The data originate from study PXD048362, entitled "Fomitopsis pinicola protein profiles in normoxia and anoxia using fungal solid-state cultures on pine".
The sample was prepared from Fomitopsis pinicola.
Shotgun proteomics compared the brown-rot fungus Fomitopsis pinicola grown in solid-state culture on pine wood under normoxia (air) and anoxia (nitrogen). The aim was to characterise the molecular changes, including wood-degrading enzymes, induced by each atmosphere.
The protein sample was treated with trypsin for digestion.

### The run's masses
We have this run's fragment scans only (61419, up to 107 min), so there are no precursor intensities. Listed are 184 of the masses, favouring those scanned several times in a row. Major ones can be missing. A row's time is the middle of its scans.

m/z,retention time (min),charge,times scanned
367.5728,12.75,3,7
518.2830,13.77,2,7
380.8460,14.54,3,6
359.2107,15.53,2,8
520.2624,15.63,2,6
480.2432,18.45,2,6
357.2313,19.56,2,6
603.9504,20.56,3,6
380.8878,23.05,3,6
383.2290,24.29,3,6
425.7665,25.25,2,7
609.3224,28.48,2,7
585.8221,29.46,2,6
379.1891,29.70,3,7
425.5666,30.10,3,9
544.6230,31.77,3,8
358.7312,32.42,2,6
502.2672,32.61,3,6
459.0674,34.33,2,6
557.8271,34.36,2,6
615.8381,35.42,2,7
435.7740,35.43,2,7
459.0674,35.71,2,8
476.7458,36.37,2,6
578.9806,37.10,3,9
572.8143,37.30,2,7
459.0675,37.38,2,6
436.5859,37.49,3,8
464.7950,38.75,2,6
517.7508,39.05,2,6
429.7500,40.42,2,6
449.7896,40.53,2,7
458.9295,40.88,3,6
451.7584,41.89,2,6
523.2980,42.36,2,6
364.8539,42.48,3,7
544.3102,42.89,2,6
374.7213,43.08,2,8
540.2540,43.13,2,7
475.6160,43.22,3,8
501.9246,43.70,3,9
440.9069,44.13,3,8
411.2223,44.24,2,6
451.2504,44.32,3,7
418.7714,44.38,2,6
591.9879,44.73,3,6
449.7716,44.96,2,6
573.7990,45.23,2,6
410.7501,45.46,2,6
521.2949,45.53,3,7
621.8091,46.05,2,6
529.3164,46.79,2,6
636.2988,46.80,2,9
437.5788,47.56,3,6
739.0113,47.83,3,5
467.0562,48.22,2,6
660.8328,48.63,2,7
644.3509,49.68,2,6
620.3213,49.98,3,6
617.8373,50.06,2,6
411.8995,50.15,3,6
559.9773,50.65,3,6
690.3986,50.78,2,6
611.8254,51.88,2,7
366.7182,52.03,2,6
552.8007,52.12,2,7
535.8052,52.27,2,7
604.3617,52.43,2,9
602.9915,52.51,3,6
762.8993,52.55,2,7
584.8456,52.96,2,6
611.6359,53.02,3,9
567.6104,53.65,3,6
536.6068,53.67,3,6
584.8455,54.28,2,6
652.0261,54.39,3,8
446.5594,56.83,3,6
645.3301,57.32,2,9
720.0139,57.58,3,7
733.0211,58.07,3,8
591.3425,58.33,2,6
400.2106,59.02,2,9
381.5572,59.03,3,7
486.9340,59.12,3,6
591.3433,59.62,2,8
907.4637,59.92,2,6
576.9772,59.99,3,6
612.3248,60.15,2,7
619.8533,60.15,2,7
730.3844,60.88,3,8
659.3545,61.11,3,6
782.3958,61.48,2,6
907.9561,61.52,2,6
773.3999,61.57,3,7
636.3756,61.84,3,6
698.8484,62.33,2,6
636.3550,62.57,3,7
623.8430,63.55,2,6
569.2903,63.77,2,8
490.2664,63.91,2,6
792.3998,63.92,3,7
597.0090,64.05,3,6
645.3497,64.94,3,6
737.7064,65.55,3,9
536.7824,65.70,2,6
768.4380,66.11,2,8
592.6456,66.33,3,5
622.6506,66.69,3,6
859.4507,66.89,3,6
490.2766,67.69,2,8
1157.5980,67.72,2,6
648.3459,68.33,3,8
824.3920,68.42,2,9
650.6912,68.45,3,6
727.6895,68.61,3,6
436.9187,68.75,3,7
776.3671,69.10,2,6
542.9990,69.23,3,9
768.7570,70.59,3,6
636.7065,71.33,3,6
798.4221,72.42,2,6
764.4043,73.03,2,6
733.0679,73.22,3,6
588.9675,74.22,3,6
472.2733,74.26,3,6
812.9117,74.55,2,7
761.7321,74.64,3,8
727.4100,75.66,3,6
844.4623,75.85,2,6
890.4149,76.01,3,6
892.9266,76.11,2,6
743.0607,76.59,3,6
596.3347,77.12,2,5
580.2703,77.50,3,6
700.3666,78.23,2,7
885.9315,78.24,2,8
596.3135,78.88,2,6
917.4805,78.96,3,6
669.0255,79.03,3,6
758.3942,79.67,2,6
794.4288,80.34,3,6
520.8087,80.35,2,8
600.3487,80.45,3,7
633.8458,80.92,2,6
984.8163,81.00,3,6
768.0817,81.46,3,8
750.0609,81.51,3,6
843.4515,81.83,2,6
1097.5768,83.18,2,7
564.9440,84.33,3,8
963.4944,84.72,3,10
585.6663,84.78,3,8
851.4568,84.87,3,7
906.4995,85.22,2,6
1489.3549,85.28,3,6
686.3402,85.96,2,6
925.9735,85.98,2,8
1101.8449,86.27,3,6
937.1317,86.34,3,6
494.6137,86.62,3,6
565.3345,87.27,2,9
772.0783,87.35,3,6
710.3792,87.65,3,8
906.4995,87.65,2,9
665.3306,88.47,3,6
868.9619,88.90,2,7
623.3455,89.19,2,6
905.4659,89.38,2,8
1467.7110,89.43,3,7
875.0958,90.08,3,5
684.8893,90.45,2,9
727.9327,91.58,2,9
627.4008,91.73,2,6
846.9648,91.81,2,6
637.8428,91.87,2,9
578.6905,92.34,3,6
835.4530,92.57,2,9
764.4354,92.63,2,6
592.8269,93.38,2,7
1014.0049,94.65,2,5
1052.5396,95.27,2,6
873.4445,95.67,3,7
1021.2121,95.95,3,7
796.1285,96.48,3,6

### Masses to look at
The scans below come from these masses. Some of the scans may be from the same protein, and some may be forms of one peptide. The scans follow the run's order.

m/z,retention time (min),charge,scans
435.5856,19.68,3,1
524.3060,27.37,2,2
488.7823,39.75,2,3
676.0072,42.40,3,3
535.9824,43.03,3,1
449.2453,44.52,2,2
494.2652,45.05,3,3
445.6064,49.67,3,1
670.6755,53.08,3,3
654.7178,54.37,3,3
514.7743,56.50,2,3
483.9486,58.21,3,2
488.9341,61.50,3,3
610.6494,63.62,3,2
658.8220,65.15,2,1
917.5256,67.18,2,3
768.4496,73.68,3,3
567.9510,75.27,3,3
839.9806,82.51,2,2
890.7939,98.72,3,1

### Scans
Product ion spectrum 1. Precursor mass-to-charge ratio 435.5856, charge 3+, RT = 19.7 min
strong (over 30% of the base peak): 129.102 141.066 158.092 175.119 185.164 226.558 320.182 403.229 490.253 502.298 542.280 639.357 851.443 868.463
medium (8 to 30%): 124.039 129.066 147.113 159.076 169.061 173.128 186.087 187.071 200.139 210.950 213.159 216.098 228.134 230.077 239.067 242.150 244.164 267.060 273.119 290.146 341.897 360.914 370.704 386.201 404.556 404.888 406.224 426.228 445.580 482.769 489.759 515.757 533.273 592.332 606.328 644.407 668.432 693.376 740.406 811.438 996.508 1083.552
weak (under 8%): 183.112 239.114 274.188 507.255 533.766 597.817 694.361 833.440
Fragment assignments:
147.113: y1
592.332: y5
693.376: y6
851.443: y8
426.228: y8^2+
482.769: y9^2+
129.066: b2
242.150: b3
129.102: y1-H2O
833.440: y8-H2O
Putative peptide: GAIVIGTTSTKEK
Certainty: 0.90
Protein: Probable quinone oxidoreductase (FOMPIDRAFT_120340, S8DXX7, Fomitopsis schrenkii)

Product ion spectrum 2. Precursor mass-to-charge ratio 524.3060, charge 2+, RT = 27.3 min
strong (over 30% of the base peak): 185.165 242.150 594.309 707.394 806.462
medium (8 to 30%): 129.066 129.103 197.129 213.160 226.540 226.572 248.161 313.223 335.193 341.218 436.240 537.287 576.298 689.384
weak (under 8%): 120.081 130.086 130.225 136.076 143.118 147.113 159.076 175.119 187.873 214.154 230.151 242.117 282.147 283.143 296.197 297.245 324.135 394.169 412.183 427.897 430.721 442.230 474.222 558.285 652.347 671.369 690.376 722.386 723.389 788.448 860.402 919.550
Relative to scan 1, the neutral mass is about 257.14 Da lighter. The peaks in common include that scan's b2, b3 and y1. Moved by the same mass: scan 1's y5 to 335.193 (y3 here), y6 to 436.240 (y4 here), y8 to 594.309 (y6 here).
Fragment assignments:
147.113: y1
248.161: y2
335.193: y3
436.240: y4
537.287: y5
594.309: y6
707.394: y7
806.462: y8
919.550: y9
129.066: b2
242.150: b3
341.218: b4
129.103: y1-H2O
130.086: y1-NH3
230.151: y2-H2O
576.298: y6-H2O
689.384: y7-H2O
788.448: y8-H2O
214.154: a3
313.223: a4
159.076: int. GT
185.165: int. IV-CO
213.160: int. IV
Putative peptide: GAIVIGTTSTK
Certainty: 0.99
Protein: Probable quinone oxidoreductase (FOMPIDRAFT_120340, S8DXX7, Fomitopsis schrenkii)

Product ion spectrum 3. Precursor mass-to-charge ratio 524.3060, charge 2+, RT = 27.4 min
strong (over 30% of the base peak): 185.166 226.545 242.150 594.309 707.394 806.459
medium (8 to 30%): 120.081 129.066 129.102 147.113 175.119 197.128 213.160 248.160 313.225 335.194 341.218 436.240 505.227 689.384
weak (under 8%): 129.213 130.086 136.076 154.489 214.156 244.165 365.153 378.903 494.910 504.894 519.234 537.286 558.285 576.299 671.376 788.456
The same precursor as scan 2 and at about the same time. Shared peaks include that scan's y1, y2, y3, y4, y5, y6, y7 and y8.
Fragment assignments:
147.113: y1
248.160: y2
335.194: y3
436.240: y4
537.286: y5
594.309: y6
707.394: y7
806.459: y8
129.066: b2
242.150: b3
341.218: b4
129.102: y1-H2O
130.086: y1-NH3
576.299: y6-H2O
689.384: y7-H2O
788.456: y8-H2O
214.156: a3
313.225: a4
185.166: int. IV-CO
213.160: int. IV
Putative peptide: GAIVIGTTSTK
Certainty: 0.99
Protein: Probable quinone oxidoreductase (FOMPIDRAFT_120340, S8DXX7, Fomitopsis schrenkii)

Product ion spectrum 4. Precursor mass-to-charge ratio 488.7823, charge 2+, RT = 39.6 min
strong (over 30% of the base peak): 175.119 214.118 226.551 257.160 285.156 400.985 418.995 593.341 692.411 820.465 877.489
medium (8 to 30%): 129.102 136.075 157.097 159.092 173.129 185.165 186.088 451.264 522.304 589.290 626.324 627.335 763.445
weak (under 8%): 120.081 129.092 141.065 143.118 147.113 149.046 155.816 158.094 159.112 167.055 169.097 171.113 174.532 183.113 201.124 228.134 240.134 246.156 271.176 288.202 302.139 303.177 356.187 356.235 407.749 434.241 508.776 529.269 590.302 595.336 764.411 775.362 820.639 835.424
Fragment assignments:
175.119: y1
288.202: y2
451.264: y3
522.304: y4
593.341: y5
692.411: y6
763.445: y7
820.465: y8
877.489: y9
157.097: b2
214.118: b3
285.156: b4
158.094: y1-NH3
271.176: y2-NH3
434.241: y3-NH3
129.102: a2
257.160: a4
143.118: int. AV-CO
171.113: int. AV
186.088: int. GGA
228.134: int. GAV
136.075: imm(Y)
Putative peptide: VGGAVAAYIR
Certainty: 0.99
Protein: Probable quinone oxidoreductase (FOMPIDRAFT_120340, S8DXX7, Fomitopsis schrenkii)

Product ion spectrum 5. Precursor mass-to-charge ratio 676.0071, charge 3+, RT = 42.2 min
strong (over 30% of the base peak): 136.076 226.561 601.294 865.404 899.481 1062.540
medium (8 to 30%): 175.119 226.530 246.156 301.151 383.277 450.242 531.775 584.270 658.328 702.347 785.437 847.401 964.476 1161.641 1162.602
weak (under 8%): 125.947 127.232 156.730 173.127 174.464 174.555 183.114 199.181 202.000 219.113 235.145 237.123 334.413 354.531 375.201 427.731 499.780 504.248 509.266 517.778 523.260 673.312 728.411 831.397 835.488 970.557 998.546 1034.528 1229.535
Fragment assignments:
175.119: y1
246.156: y2
375.201: y3
601.294: y5
301.151: y5^2+
702.347: y6
865.404: y7
964.476: y8
383.277: b3
728.411: b6
785.437: b7
899.481: b8
450.242: b8^2+
1062.540: b9
531.775: b9^2+
584.270: y5-NH3
847.401: y7-H2O
998.546: b9-CH4SO
523.260: b9-NH3^2+
199.181: a2
136.076: imm(Y)
Putative peptide: LLRPTM(+15.99)GNYVYTPEEAR
Certainty: 0.99
Protein: Probable quinone oxidoreductase (FOMPIDRAFT_120340, S8DXX7, Fomitopsis schrenkii)

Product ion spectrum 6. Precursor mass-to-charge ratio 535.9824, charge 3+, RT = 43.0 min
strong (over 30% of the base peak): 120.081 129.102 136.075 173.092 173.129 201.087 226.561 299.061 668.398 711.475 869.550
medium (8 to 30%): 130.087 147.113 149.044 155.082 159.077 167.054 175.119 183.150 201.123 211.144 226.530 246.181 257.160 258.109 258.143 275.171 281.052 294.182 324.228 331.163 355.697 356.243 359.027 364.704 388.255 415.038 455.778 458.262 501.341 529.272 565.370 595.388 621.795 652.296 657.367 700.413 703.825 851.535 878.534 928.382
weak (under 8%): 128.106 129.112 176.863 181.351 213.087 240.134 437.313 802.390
Fragment assignments:
147.113: y1
246.181: y2
458.262: y4
668.398: y6
878.534: y8
529.272: b5
657.367: b6
364.704: b7^2+
129.102: y1-H2O
130.087: y1-NH3
355.697: b7-H2O^2+
129.112: a1
Putative peptide: RDTGVKAPLPLPDVK
Certainty: 0.90
Protein: proline--tRNA ligase (FOMPIDRAFT_1128514, S8DXT1, Fomitopsis schrenkii)

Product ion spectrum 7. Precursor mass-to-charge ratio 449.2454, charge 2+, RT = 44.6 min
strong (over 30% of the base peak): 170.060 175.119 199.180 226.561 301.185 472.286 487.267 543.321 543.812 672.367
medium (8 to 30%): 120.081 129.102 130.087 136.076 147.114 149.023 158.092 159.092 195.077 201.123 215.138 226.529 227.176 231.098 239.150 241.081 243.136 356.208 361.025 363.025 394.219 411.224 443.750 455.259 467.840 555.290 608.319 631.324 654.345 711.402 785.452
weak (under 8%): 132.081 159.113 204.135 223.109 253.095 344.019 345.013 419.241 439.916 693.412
Fragment assignments:
147.114: y1
204.135: y2
301.185: y3
543.321: y5
711.402: y7
356.208: y7^2+
129.102: y1-H2O
130.087: y1-NH3
159.092: imm(W)
Putative peptide: WPAIEPGK
Certainty: 0.98
Protein: proline--tRNA ligase (FOMPIDRAFT_1128514, S8DXT1, Fomitopsis schrenkii)

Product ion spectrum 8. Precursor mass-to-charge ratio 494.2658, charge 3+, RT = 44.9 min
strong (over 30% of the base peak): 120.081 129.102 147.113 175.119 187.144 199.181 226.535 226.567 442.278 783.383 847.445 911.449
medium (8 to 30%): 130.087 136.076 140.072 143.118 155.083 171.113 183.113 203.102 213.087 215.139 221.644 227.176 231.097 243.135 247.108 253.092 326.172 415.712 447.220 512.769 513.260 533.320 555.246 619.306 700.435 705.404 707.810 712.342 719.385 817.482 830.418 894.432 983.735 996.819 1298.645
Fragment assignments:
175.119: y1
712.342: y5
783.383: y6
911.449: y7
512.769: y8^2+
227.176: b2
533.320: y4-CH4SO
719.385: y6-CH4SO
847.445: y7-CH4SO
447.220: y7-H2O^2+
619.306: y10-NH3^2+
199.181: a2
120.081: imm(F)
Putative peptide: LLETIQADM(+15.99)FKR
Certainty: 0.99
Protein: proline--tRNA ligase (FOMPIDRAFT_1128514, S8DXT1, Fomitopsis schrenkii)

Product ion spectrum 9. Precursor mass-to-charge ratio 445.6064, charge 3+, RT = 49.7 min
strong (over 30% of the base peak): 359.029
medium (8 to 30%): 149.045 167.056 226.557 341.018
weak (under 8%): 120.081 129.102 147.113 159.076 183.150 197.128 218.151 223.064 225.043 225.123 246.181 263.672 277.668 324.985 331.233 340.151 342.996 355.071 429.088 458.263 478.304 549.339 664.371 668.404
Against scan 6, the neutral mass is about 271.13 Da lighter. Recurring here: scan 6's y1, y2, y4 and y6.
Fragment assignments:
147.113: y1
246.181: y2
458.263: y4
668.404: y6
159.076: b2
277.668: b6^2+
129.102: y1-H2O
Putative peptide: TGVKAPLPLPDVK
Certainty: 0.90
Protein: proline--tRNA ligase (FOMPIDRAFT_1128514, S8DXT1, Fomitopsis schrenkii)

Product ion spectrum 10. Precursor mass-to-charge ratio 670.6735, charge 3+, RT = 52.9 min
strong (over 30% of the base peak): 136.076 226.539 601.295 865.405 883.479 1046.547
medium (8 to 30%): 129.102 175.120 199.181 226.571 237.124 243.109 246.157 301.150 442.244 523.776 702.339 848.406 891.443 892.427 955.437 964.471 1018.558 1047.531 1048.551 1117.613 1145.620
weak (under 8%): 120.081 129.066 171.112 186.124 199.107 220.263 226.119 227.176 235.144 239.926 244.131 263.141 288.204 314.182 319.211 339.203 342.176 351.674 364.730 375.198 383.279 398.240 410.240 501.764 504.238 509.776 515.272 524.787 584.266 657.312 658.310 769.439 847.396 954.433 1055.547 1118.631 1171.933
Against scan 5, this peptide measures about 16.00 Da lighter. Recurring here: scan 5's y1, y2, y3, y5, y5^2+, y6, y7 and y8. Moved by the same mass, divided by the ion's charge: that scan's b7 to 769.439, b8 to 883.479, b8^2+ to 442.244, b9 to 1046.547, b9^2+ to 523.776.
Fragment assignments:
175.120: y1
246.157: y2
375.198: y3
504.238: y4
601.295: y5
301.150: y5^2+
702.339: y6
351.674: y6^2+
865.405: y7
964.471: y8
892.427: y15^2+
227.176: b2
383.279: b3
769.439: b7
883.479: b8
442.244: b8^2+
1046.547: b9
523.776: b9^2+
1145.620: b10
584.266: y5-NH3
847.396: y7-H2O
199.181: a2
1117.613: a10
171.112: int. PT-CO
199.107: int. PT
235.144: int. YV-CO
263.141: int. YV
136.076: imm(Y)
Putative peptide: LLRPTMGNYVYTPEEAR
Certainty: 0.99
Protein: Probable quinone oxidoreductase (FOMPIDRAFT_120340, S8DXX7, Fomitopsis schrenkii)

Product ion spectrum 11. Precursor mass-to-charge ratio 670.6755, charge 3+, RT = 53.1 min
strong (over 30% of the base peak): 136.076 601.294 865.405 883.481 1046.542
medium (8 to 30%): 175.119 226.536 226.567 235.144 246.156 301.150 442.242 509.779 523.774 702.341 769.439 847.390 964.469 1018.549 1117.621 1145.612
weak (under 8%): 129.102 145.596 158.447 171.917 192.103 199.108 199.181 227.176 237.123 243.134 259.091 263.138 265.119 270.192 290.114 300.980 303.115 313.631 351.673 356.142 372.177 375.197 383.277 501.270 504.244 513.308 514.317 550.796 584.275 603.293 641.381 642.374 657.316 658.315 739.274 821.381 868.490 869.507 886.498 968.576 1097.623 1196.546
The same precursor as scan 10 and at about the same time. The peaks in common include that scan's y3, y4, y5, y5^2+, y6, y6^2+, y7 and y8.
Fragment assignments:
175.119: y1
246.156: y2
375.197: y3
504.244: y4
601.294: y5
301.150: y5^2+
702.341: y6
351.673: y6^2+
865.405: y7
964.469: y8
227.176: b2
383.277: b3
769.439: b7
883.481: b8
442.242: b8^2+
1046.542: b9
523.774: b9^2+
1145.612: b10
584.275: y5-NH3
847.390: y7-H2O
199.181: a2
1018.549: a9
1117.621: a10
199.108: int. PT
235.144: int. YV-CO
237.123: int. YT-CO
259.091: int. EE
263.138: int. YV
265.119: int. YT
270.192: int. LR
290.114: int. TMG
136.076: imm(Y)
Putative peptide: LLRPTMGNYVYTPEEAR
Certainty: 0.99
Protein: Probable quinone oxidoreductase (FOMPIDRAFT_120340, S8DXX7, Fomitopsis schrenkii)

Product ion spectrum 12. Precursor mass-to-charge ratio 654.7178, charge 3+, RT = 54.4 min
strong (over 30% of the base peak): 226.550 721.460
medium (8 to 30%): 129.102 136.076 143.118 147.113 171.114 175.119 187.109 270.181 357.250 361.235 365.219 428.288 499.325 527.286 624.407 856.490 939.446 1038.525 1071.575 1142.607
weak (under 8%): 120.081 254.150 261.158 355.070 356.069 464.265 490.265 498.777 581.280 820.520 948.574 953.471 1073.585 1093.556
Fragment assignments:
147.113: y1
357.250: y3
428.288: y4
624.407: y6
721.460: y7
361.235: y7^2+
820.520: y8
948.574: y10
499.325: b5
856.490: b9
464.265: b10^2+
1071.575: b12
1142.607: b13
129.102: y1-H2O
498.777: b11-H2O^2+
527.286: b12-H2O^2+
143.118: int. AV-CO
171.114: int. AV
187.109: int. VS
365.219: int. AVPP
Putative peptide: KGTLVSVGNASGAVPPVAPLK
Certainty: 0.99
Protein: Probable quinone oxidoreductase (FOMPIDRAFT_120340, S8DXX7, Fomitopsis schrenkii)

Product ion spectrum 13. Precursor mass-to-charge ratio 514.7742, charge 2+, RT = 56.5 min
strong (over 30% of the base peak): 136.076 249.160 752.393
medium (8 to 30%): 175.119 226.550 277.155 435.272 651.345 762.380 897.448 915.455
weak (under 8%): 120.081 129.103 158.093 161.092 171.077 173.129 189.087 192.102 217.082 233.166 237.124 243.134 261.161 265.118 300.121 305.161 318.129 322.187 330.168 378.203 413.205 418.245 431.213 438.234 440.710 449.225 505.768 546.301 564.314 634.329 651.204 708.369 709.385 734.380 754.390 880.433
Fragment assignments:
175.119: y1
322.187: y2
435.272: y3
564.314: y4
651.345: y5
752.393: y6
915.455: y7
277.155: b2
378.203: b3
158.093: y1-NH3
305.161: y2-NH3
418.245: y3-NH3
546.301: y4-H2O
734.380: y6-H2O
897.448: y7-H2O
449.225: y7-H2O^2+
249.160: a2
505.768: p-H2O^2+
161.092: int. TS-CO
171.077: int. TS-H2O
189.087: int. TS
217.082: int. SE
233.166: int. LF-CO
237.124: int. YT-CO
243.134: int. EL
261.161: int. LF
265.118: int. YT
300.121: int. TSE-H2O
318.129: int. TSE
330.168: int. SEL
431.213: int. TSEL
120.081: imm(F)
136.076: imm(Y)
Putative peptide: LYTSELFR
Certainty: 0.99
Protein: Probable quinone oxidoreductase (FOMPIDRAFT_120340, S8DXX7, Fomitopsis schrenkii)

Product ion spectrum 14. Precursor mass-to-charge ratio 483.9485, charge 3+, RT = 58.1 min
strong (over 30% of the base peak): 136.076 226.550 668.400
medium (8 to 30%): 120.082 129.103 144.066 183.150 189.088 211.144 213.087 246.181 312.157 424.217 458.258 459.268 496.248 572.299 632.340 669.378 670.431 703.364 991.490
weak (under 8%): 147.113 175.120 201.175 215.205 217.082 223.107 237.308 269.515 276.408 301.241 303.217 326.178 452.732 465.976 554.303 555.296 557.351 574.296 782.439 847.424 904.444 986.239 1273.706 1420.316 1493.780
Against scan 9, the neutral mass is about 115.03 Da heavier. The peaks in common include that scan's y1, y2, y4 and y6.
Fragment assignments:
147.113: y1
246.181: y2
458.258: y4
668.400: y6
217.082: b2
572.299: b6
782.439: b8
129.103: y1-H2O
326.178: b7-H2O^2+
189.088: a2
312.157: int. PDV
Putative peptide: DTGVKAPLPLPDVK
Certainty: 0.90
Protein: proline--tRNA ligase (FOMPIDRAFT_1128514, S8DXT1, Fomitopsis schrenkii)

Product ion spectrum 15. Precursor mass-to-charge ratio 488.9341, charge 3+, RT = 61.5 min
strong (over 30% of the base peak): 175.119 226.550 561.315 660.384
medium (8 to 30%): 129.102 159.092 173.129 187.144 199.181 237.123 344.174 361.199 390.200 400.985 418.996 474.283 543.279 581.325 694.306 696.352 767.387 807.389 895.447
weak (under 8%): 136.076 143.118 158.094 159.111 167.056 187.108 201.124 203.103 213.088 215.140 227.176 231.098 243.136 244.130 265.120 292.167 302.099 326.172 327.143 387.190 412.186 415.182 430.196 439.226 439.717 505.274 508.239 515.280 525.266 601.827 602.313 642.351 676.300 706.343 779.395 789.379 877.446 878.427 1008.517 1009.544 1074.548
Against scan 8, this peptide measures about 16.00 Da lighter. Recurring here: that scan's b2 and y1. Moved by the same mass: that scan's y5 to 696.352, y6 to 767.387, y7 to 895.447.
Fragment assignments:
175.119: y1
581.325: y4
696.352: y5
767.387: y6
895.447: y7
227.176: b2
158.094: y1-NH3
878.427: y7-NH3
439.226: y7-H2O^2+
439.717: y7-NH3^2+
199.181: a2
Putative peptide: LLETIQADMFKR
Certainty: 0.99
Protein: proline--tRNA ligase (FOMPIDRAFT_1128514, S8DXT1, Fomitopsis schrenkii)
Likely also present: TYKDEGLVSLWR (3+, m/z 489.59): b2 265.120, y2 361.199, y3 474.283, b4 508.239, y4 561.315, y5 660.384, b6 694.306, b7 807.389

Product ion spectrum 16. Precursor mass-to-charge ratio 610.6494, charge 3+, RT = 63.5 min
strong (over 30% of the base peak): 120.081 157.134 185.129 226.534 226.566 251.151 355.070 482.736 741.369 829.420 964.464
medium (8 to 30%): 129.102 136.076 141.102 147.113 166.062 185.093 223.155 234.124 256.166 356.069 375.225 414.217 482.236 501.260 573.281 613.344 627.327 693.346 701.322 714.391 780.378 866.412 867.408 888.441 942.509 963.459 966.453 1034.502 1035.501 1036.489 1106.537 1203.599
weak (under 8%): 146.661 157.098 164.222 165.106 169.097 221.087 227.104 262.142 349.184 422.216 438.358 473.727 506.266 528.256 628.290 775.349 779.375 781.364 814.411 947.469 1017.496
Fragment assignments:
147.113: y1
613.344: y4
714.391: y5
829.420: y6
942.509: y7
1203.599: y9
251.151: b2
414.217: b3
528.256: b5
627.327: b6
741.369: b7
888.441: b8
501.260: b9^2+
129.102: y1-H2O
349.184: y5-NH3^2+
223.155: a2
120.081: imm(F)
136.076: imm(Y)
Putative peptide: IHYGGVNFIDTYFRK
Certainty: 0.99
Protein: Probable quinone oxidoreductase (FOMPIDRAFT_120340, S8DXX7, Fomitopsis schrenkii)
Likely also present: LAAPSAWM(+15.99)LDK (2+, m/z 609.81): b2 185.129, b3 256.166, y2 262.142, y3 375.225, y6 779.375, y7 866.412, y8 963.459, y9 1034.502

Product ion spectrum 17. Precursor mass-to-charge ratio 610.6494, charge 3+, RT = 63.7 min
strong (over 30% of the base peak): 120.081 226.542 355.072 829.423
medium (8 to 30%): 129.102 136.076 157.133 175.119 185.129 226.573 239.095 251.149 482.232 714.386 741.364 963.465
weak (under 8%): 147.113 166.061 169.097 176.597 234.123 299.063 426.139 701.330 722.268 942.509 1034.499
Same precursor as scan 16 and at about the same time. Shared peaks include that scan's b2, b7, y1, y5, y6 and y7.
Fragment assignments:
147.113: y1
714.386: y5
829.423: y6
942.509: y7
251.149: b2
741.364: b7
129.102: y1-H2O
120.081: imm(F)
136.076: imm(Y)
Putative peptide: IHYGGVNFIDTYFRK
Certainty: 0.90
Protein: Probable quinone oxidoreductase (FOMPIDRAFT_120340, S8DXX7, Fomitopsis schrenkii)

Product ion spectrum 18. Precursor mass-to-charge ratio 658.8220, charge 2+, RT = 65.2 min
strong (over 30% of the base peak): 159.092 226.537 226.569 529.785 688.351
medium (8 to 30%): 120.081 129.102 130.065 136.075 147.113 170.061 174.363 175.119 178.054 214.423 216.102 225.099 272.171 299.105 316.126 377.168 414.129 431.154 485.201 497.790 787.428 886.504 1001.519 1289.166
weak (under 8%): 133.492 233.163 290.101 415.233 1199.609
Fragment assignments:
147.113: y1
377.168: y3
688.351: y6
787.428: y7
886.504: y8
1001.519: y9
316.126: b2
431.154: b3
129.102: y1-H2O
159.092: imm(W)
Putative peptide: WEDVVPTLDDK
Certainty: 0.99
Protein: proline--tRNA ligase (FOMPIDRAFT_1128514, S8DXT1, Fomitopsis schrenkii)

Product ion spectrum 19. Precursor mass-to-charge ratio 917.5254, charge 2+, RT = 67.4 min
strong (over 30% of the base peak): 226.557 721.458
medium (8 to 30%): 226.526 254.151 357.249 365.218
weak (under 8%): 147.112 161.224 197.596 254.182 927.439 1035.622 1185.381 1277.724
Against scan 12, the neutral mass is about 128.10 Da lighter. Recurring here: scan 12's y1, y3 and y7.
Fragment assignments:
147.112: y1
357.249: y3
721.458: y7
1035.622: y11
1277.724: y14
254.151: b3-H2O
365.218: int. AVPP
Putative peptide: GTLVSVGNASGAVPPVAPLK
Certainty: 0.90
Protein: Probable quinone oxidoreductase (FOMPIDRAFT_120340, S8DXX7, Fomitopsis schrenkii)

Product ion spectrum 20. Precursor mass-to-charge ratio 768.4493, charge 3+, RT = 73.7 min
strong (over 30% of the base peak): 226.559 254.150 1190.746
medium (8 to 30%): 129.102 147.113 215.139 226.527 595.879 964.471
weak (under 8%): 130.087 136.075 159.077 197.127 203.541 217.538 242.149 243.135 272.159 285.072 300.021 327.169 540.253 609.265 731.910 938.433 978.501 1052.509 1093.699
Fragment assignments:
147.113: y1
1093.699: y10
1190.746: y11
595.879: y11^2+
159.077: b2
272.159: b3
129.102: y1-H2O
130.087: y1-NH3
254.150: b3-H2O
Putative peptide: GTLVSVGNASGAVPPVAPLKLVEK
Certainty: 0.60
Protein: Probable quinone oxidoreductase (FOMPIDRAFT_120340, S8DXX7, Fomitopsis schrenkii), if the peptide is right

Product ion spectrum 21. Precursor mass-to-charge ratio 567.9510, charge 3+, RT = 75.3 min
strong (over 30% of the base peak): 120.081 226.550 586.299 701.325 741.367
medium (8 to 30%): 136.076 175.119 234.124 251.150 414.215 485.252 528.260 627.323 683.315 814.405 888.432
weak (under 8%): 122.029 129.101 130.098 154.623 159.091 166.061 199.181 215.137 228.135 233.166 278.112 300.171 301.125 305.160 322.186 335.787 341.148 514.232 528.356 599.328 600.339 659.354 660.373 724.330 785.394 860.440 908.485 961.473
Compared with scan 16, this peptide measures about 128.10 Da lighter. Shared peaks include that scan's b2, b3, b5, b6, b7 and b8. Moved by the same mass: scan 16's y4 to 485.252 (y3 here), y5 to 586.299 (y4 here), y6 to 701.325 (y5 here), y7 to 814.405 (y6 here).
Fragment assignments:
175.119: y1
322.186: y2
485.252: y3
586.299: y4
701.325: y5
814.405: y6
961.473: y7
251.150: b2
414.215: b3
528.260: b5
627.323: b6
741.367: b7
888.432: b8
305.160: y2-NH3
683.315: y5-H2O
724.330: b7-NH3
599.328: a6
860.440: a8
278.112: int. YGG
120.081: imm(F)
136.076: imm(Y)
Putative peptide: IHYGGVNFIDTYFR
Certainty: 0.99
Protein: Probable quinone oxidoreductase (FOMPIDRAFT_120340, S8DXX7, Fomitopsis schrenkii)

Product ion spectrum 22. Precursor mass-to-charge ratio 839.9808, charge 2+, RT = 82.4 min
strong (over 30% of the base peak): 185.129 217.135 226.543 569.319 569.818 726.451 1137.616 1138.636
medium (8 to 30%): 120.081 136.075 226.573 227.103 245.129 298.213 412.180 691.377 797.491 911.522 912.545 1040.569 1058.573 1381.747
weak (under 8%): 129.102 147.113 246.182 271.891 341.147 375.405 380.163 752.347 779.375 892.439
Fragment assignments:
147.113: y1
246.182: y2
726.451: y7
797.491: y8
911.522: y9
1040.569: y10
1137.616: y11
569.319: y11^2+
1381.747: y13
691.377: y13^2+
185.129: b2
298.213: b3
129.102: y1-H2O
217.135: int. PF-CO
227.103: int. PE
245.129: int. PF
341.147: int. PEN
412.180: int. PENA
120.081: imm(F)
569.818: y11^2+ M+1
Putative peptide: LALPFPENAPGNVLVK
Certainty: 0.99
Protein: Probable quinone oxidoreductase (FOMPIDRAFT_120340, S8DXX7, Fomitopsis schrenkii)

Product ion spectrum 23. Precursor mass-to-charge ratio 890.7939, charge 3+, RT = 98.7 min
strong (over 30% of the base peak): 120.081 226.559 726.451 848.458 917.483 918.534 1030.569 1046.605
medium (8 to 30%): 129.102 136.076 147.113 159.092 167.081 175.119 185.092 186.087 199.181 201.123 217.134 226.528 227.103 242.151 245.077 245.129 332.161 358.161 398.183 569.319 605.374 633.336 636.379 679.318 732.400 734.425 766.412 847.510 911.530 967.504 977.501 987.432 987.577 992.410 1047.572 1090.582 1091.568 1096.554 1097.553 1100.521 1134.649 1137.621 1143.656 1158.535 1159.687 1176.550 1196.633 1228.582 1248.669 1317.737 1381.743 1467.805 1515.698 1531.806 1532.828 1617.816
Relative to scan 22, the neutral mass is about 991.41 Da heavier. The peaks in common include scan 22's y1, y7, y9, y11, y11^2+ and y13. Moved by the same mass: scan 22's b2 to 1176.550 (b11 here).
Fragment assignments:
147.113: y1
726.451: y7
911.530: y9
1137.621: y11
569.319: y11^2+
1381.743: y13
992.410: b9
1176.550: b11
129.102: y1-H2O
1158.535: b11-H2O
120.081: imm(F)
Putative peptide: TGDFDVIEDLALPFPENAPGNVLVK
Certainty: 0.90
Protein: Probable quinone oxidoreductase (FOMPIDRAFT_120340, S8DXX7, Fomitopsis schrenkii)

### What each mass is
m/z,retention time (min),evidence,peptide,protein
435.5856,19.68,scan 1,GAIVIGTTSTKEK,Probable quinone oxidoreductase (S8DXX7)
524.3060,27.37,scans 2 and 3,GAIVIGTTSTK,Probable quinone oxidoreductase (S8DXX7)
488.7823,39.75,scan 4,VGGAVAAYIR,Probable quinone oxidoreductase (S8DXX7)
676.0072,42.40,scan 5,LLRPTM(+15.99)GNYVYTPEEAR,Probable quinone oxidoreductase (S8DXX7)
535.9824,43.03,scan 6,RDTGVKAPLPLPDVK,proline--tRNA ligase (S8DXT1)
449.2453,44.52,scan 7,WPAIEPGK,proline--tRNA ligase (S8DXT1)
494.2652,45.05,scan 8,LLETIQADM(+15.99)FKR,proline--tRNA ligase (S8DXT1)
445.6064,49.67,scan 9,TGVKAPLPLPDVK,proline--tRNA ligase (S8DXT1)
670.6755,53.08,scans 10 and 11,LLRPTMGNYVYTPEEAR,Probable quinone oxidoreductase (S8DXX7)
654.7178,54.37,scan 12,KGTLVSVGNASGAVPPVAPLK,Probable quinone oxidoreductase (S8DXX7)
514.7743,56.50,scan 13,LYTSELFR,Probable quinone oxidoreductase (S8DXX7)
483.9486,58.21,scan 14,DTGVKAPLPLPDVK,proline--tRNA ligase (S8DXT1)
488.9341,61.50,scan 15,LLETIQADMFKR,proline--tRNA ligase (S8DXT1)
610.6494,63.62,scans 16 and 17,IHYGGVNFIDTYFRK,Probable quinone oxidoreductase (S8DXX7)
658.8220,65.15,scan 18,WEDVVPTLDDK,proline--tRNA ligase (S8DXT1)
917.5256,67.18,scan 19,GTLVSVGNASGAVPPVAPLK,Probable quinone oxidoreductase (S8DXX7)
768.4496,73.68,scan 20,GTLVSVGNASGAVPPVAPLKLVEK (uncertain),"Probable quinone oxidoreductase (S8DXX7), if the peptide is right"
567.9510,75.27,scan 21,IHYGGVNFIDTYFR,Probable quinone oxidoreductase (S8DXX7)
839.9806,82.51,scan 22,LALPFPENAPGNVLVK,Probable quinone oxidoreductase (S8DXX7)
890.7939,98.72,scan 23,TGDFDVIEDLALPFPENAPGNVLVK,Probable quinone oxidoreductase (S8DXX7)

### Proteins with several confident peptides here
- Scans 1, 2, 3, 4, 5, 10, 11, 12, 13, 16, 17, 19, 21, 22 and 23: 11 peptides of Probable quinone oxidoreductase (FOMPIDRAFT_120340, S8DXX7, Fomitopsis schrenkii). These scans cover residues 15-54, 96-105, 181-193, 248-268 and 276-300 of its 346 residues. Scan 20 may belong here too.
- Scans 6, 7, 8, 9, 14, 15 and 18: 6 peptides of proline--tRNA ligase (FOMPIDRAFT_1128514, S8DXT1, Fomitopsis schrenkii). These scans cover residues 584-598, 604-615, 630-640 and 689-696 of its 716 residues.